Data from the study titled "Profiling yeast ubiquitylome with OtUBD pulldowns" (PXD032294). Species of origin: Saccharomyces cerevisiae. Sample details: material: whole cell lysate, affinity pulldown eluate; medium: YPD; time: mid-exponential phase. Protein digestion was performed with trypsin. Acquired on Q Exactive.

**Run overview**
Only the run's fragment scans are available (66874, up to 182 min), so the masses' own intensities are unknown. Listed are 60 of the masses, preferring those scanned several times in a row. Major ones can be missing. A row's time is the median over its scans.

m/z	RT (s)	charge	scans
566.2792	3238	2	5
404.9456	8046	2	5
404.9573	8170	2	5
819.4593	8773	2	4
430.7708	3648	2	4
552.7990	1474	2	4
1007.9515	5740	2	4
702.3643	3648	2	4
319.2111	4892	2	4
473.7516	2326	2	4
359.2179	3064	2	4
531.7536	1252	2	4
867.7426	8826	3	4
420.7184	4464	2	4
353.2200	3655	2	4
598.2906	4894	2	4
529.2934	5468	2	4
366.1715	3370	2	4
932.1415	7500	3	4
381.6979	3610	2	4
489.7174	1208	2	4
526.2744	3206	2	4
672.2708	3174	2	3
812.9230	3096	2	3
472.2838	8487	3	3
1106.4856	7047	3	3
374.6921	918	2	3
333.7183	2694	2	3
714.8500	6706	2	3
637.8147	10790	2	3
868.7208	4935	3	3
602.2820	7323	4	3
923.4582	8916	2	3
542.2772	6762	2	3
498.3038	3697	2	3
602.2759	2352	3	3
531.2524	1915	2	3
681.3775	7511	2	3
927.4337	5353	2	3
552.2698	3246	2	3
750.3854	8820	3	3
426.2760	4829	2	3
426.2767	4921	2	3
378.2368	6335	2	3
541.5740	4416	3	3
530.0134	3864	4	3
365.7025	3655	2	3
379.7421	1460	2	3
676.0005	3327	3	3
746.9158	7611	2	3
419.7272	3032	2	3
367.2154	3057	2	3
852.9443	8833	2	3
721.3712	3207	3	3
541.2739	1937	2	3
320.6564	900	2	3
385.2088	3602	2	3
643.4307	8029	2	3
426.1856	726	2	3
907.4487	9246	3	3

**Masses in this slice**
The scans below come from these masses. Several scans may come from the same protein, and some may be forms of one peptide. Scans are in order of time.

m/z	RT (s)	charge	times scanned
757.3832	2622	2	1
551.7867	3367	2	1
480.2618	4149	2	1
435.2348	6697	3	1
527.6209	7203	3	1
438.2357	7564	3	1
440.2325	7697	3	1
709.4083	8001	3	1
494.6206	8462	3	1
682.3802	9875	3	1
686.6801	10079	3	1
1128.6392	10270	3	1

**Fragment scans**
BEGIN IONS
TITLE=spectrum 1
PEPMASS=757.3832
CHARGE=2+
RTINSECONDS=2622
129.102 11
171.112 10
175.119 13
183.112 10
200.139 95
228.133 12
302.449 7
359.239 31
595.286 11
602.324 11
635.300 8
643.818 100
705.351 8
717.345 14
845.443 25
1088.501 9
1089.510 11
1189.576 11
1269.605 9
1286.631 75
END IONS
Suggested sequence: NLPTNEKDQDAIR (prob. 0.99)
From: Exocyst complex component SEC10 (SEC10, Q06245)
Peaks accounted for:
175.119  y1
359.239  y3
602.324  y5
717.345  y6
845.443  y7
1189.576  y10
595.286  y10^2+
1286.631  y11
643.818  y11^2+
228.133  b2
1269.605  y11-NH3
635.300  y11-NH3^2+
200.139  a2

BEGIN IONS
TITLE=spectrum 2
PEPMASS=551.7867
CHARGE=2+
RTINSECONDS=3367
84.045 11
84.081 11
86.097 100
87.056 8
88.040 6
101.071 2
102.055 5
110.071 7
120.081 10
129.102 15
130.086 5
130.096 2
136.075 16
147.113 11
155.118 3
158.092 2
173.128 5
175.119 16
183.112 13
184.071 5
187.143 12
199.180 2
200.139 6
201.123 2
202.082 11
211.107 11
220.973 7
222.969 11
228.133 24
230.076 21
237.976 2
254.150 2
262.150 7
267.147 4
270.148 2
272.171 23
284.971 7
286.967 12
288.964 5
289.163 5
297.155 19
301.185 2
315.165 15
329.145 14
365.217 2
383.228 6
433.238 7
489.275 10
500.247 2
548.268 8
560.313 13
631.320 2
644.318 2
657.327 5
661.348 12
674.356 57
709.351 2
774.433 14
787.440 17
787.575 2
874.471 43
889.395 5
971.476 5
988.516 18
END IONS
Suggested sequence: NDVLIDANTK (prob. 0.90)
From: Exocyst complex component SEC10 (SEC10, Q06245)
Peaks accounted for:
147.113  y1
433.238  y4
548.268  y5
661.348  y6
774.433  y7
988.516  y9
230.076  b2
329.145  b3
129.102  y1-H2O
130.086  y1-NH3
644.318  y6-NH3
87.056  a1
202.082  a2
84.081  imm(K-NH3)
86.097  imm(L/I)
88.040  imm(D)

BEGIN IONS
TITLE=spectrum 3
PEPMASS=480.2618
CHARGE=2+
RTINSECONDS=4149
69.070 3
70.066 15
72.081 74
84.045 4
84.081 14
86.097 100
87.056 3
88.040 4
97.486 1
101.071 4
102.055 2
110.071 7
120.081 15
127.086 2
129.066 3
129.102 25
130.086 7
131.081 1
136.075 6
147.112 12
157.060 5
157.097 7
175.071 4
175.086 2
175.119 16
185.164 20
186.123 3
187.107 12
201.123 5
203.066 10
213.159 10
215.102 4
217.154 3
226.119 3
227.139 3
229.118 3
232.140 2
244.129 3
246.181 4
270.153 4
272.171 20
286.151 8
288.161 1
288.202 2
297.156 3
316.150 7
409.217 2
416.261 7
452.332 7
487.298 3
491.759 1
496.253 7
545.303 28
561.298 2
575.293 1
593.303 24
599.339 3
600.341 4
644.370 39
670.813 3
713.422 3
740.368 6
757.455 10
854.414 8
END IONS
Suggested sequence: SDIVEQLR (prob. 0.99)
From: Exocyst complex component SEC10 (SEC10, Q06245)
Peaks accounted for:
175.119  y1
288.202  y2
416.261  y3
545.303  y4
644.370  y5
757.455  y6
203.066  b2
316.150  b3
175.071  a2
185.164  IV-CO internal
201.123  DI-CO internal
213.159  IV internal
229.118  DI internal
72.081  imm(V)
84.045  imm(E-H2O)
86.097  imm(L/I)
88.040  imm(D)
101.071  imm(Q)
102.055  imm(E)

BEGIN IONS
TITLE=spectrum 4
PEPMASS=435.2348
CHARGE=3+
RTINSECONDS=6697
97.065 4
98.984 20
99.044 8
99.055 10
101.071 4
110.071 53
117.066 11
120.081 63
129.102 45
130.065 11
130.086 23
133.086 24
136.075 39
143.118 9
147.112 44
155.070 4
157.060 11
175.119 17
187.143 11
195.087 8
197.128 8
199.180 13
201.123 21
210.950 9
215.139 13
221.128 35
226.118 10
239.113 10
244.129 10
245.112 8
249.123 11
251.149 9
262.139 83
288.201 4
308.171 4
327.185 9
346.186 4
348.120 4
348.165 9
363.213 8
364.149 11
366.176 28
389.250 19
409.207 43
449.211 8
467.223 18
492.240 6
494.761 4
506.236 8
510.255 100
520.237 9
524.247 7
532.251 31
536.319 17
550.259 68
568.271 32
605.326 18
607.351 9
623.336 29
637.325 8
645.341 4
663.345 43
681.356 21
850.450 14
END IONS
Suggested sequence: DLHTTLLTFDK (prob. 0.99)
From: Exocyst complex component SEC10 (SEC10, Q06245)
Peaks accounted for:
147.112  y1
262.139  y2
409.207  y3
510.255  y4
623.336  y5
366.176  b3
467.223  b4
568.271  b5
681.356  b6
129.102  y1-H2O
130.086  y1-NH3
244.129  y2-H2O
245.112  y2-NH3
492.240  y4-H2O
605.326  y5-H2O
348.165  b3-H2O
449.211  b4-H2O
550.259  b5-H2O
663.345  b6-H2O
201.123  a2
187.143  TL-CO internal
197.128  TL-H2O internal
215.139  TL internal
221.128  TF-CO internal
239.113  HT internal
249.123  TF internal
251.149  LH internal
364.149  TFD internal
110.071  imm(H)
120.081  imm(F)

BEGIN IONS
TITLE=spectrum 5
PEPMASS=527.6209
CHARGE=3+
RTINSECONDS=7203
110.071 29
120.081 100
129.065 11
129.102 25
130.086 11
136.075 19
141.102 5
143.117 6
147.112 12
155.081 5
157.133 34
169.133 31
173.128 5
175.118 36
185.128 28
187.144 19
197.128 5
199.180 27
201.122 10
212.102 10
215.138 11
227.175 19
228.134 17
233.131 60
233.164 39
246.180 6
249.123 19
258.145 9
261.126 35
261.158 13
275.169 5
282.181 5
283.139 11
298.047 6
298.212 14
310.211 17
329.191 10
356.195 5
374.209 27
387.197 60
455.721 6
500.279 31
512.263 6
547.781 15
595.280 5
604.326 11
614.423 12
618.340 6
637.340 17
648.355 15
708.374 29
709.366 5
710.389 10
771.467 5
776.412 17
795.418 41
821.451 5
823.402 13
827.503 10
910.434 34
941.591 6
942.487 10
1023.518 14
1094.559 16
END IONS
Suggested sequence: M[Oxidation]LLLALSDAHIPDR (prob. 0.99)
From: Vacuolar protein sorting-associated protein 29 (VPS29, P38759)
Peaks accounted for:
175.118  y1
387.197  y3
500.279  y4
637.340  y5
708.374  y6
823.402  y7
910.434  y8
455.721  y8^2+
1023.518  y9
512.263  y9^2+
1094.559  y10
547.781  y10^2+
604.326  y11^2+
261.126  b2
374.209  b3
197.128  b2-CH4SO
310.211  b3-CH4SO
356.195  b3-H2O
233.131  a2
298.212  LLA internal
110.071  imm(H)

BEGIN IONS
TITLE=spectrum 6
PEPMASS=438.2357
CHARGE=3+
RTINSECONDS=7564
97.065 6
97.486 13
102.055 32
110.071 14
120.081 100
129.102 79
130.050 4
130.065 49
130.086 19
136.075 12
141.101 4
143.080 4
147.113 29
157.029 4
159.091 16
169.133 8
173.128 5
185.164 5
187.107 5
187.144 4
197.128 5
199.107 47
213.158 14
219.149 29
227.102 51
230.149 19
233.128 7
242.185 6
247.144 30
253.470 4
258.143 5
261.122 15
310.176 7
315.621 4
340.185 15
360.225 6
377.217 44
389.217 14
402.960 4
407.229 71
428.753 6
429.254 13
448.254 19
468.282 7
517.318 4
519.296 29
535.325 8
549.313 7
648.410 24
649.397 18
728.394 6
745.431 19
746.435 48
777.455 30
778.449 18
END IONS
Suggested sequence: unidentified

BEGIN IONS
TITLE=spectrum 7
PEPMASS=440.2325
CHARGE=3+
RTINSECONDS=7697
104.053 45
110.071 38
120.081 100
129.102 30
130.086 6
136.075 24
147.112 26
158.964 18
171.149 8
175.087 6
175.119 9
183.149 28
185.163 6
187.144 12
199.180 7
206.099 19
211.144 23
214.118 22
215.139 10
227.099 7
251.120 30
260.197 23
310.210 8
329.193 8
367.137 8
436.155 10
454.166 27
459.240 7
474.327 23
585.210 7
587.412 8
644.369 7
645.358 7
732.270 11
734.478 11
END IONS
Suggested sequence: HNDSMFLTLLK (prob. 0.99)
From: Vacuole morphology and inheritance protein 14 (VAC14, Q06708)
Peaks accounted for:
147.112  y1
260.197  y2
187.144  y3^2+
474.327  y4
587.412  y5
734.478  y6
367.137  b3
454.166  b4
585.210  b5
732.270  b6
129.102  y1-H2O
130.086  y1-NH3
436.155  b4-H2O
215.139  LT internal
104.053  imm(M)
110.071  imm(H)
120.081  imm(F)

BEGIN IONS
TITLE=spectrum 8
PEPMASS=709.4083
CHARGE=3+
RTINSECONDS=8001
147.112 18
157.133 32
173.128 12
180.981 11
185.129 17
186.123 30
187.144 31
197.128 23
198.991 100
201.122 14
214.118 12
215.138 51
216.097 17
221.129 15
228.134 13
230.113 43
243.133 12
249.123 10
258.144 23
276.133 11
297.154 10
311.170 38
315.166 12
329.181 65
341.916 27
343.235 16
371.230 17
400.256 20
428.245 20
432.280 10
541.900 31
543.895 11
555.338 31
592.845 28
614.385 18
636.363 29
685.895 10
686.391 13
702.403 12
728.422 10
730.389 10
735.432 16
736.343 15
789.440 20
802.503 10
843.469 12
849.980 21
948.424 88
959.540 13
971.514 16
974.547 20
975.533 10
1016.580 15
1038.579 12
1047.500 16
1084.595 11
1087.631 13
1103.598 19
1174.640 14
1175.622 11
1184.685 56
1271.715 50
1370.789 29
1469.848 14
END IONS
Suggested sequence: LTNVTQVVSPLGDKLETAIK (prob. 0.99)
From: Exocyst complex component SEC10 (SEC10, Q06245)
Peaks accounted for:
147.112  y1
432.280  y4
802.503  y7
974.547  y9
1087.631  y10
1184.685  y11
592.845  y11^2+
1271.715  y12
636.363  y12^2+
1370.789  y13
685.895  y13^2+
1469.848  y14
735.432  y14^2+
849.980  y16^2+
215.138  b2
329.181  b3
428.245  b4
197.128  b2-H2O
311.170  b3-H2O
187.144  a2
400.256  a4
297.154  TNV-H2O internal
315.166  TNV internal
371.230  KLE internal
686.391  y13^2+ M+1

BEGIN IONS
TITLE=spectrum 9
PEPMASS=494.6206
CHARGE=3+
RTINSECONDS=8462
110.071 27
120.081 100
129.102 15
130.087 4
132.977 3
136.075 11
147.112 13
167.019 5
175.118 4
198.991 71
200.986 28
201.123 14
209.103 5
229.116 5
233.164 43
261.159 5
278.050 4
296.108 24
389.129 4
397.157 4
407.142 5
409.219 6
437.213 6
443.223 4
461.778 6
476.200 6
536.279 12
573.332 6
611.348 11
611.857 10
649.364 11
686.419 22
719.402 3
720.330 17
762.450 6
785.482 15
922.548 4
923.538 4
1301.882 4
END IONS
Suggested sequence: FIDLAHVLLQQGK (prob. 0.99)
From: Vacuolar protein sorting-associated protein 16 (VPS16, Q03308)
Peaks accounted for:
147.112  y1
573.332  y5
686.419  y6
785.482  y7
922.548  y8
461.778  y8^2+
611.348  y11^2+
261.159  b2
129.102  y1-H2O
130.087  y1-NH3
443.223  y4-NH3
233.164  a2
201.123  ID-CO internal
209.103  AH internal
229.116  ID internal
437.213  DLAH internal
110.071  imm(H)
120.081  imm(F)

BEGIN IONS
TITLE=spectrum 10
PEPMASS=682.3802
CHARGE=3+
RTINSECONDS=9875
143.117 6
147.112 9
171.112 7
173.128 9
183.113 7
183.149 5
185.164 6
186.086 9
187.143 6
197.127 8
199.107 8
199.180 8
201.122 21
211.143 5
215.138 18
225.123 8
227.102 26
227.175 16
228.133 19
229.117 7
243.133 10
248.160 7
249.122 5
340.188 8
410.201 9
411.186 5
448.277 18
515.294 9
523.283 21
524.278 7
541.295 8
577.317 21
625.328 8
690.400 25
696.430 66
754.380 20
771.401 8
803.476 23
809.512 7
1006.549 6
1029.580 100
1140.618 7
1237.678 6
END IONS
Suggested sequence: ELANLFTVQPELLESLTK (prob. 0.99)
From: Exocyst complex component SEC10 (SEC10, Q06245)
Peaks accounted for:
147.112  y1
248.160  y2
448.277  y4
577.317  y5
690.400  y6
1029.580  y9
515.294  y9^2+
243.133  b2
541.295  b5
1140.618  y10-NH3
225.123  b2-H2O
410.201  b4-H2O
411.186  b4-NH3
523.283  b5-H2O
771.401  b7-H2O
215.138  a2
173.128  TV-CO internal
183.113  TV-H2O internal
186.086  AN internal
199.107  PE-CO internal
199.180  LL-CO internal
201.122  TV internal
227.102  PE internal
227.175  LL internal
228.133  NL internal
249.122  FT internal
340.188  PEL internal

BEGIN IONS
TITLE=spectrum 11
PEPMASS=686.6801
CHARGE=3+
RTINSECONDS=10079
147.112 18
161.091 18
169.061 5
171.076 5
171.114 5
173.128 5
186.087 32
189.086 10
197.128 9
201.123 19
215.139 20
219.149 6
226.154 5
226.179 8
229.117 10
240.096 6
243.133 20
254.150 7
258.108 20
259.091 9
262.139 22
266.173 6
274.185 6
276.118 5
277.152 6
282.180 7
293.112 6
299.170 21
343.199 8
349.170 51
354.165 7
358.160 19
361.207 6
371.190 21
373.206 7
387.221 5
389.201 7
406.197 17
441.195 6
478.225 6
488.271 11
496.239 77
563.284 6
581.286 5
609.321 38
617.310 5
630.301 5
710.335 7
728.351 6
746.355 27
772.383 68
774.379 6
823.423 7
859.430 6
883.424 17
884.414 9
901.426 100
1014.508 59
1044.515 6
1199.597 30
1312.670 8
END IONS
Suggested sequence: TSSLVEELGQIEYIFSDK (prob. 0.99)
From: Phospholipid-transporting ATPase DRS2 (DRS2, P39524)
Peaks accounted for:
147.112  y1
262.139  y2
349.170  y3
496.239  y4
609.321  y5
772.383  y6
901.426  y7
1014.508  y8
1199.597  y10
1312.670  y11
189.086  b2
276.118  b3
389.201  b4
488.271  b5
617.310  b6
746.355  b7
859.430  b8
1044.515  b10
478.225  y4-H2O
171.076  b2-H2O
258.108  b3-H2O
371.190  b4-H2O
161.091  a2
361.207  a4
171.114  LG internal
173.128  SL-CO internal
186.087  GQ internal
201.123  SL internal
215.139  EL-CO internal
229.117  VE internal
243.133  EL internal
259.091  EE internal
277.152  YI internal
293.112  EY internal
299.170  LGQ internal
358.160  VEE internal
387.221  SSLV internal
406.197  IEY internal

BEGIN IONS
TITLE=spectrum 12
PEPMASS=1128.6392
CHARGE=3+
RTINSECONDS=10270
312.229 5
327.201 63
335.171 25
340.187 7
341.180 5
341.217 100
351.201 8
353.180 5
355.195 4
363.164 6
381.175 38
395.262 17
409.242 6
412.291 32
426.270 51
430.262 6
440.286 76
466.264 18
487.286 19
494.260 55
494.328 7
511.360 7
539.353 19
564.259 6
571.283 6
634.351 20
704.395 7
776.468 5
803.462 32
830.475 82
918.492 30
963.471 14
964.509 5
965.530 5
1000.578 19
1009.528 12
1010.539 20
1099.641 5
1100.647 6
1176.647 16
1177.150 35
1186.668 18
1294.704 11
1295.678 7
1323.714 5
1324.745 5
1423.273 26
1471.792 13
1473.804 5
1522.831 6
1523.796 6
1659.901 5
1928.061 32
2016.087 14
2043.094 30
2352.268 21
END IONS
Suggested sequence: none found

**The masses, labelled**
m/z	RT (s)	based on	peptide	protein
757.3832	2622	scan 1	NLPTNEKDQDAIR	SEC10
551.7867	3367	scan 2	NDVLIDANTK	SEC10
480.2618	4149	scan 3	SDIVEQLR	SEC10
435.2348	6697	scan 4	DLHTTLLTFDK	SEC10
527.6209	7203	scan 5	M[Oxidation]LLLALSDAHIPDR	VPS29
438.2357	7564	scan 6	no label	-
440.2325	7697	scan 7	HNDSMFLTLLK	VAC14
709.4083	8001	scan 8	LTNVTQVVSPLGDKLETAIK	SEC10
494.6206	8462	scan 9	FIDLAHVLLQQGK	VPS16
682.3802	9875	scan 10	ELANLFTVQPELLESLTK	SEC10
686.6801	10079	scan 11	TSSLVEELGQIEYIFSDK	DRS2
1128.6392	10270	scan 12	no label	-

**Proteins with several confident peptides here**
- Scans 1, 2, 3, 4, 8 and 10: 6 peptides of Exocyst complex component SEC10 (SEC10, Q06245). These scans cover residues 39-61, 119-129, 134-153, 177-184 and 818-835 of its 871 residues.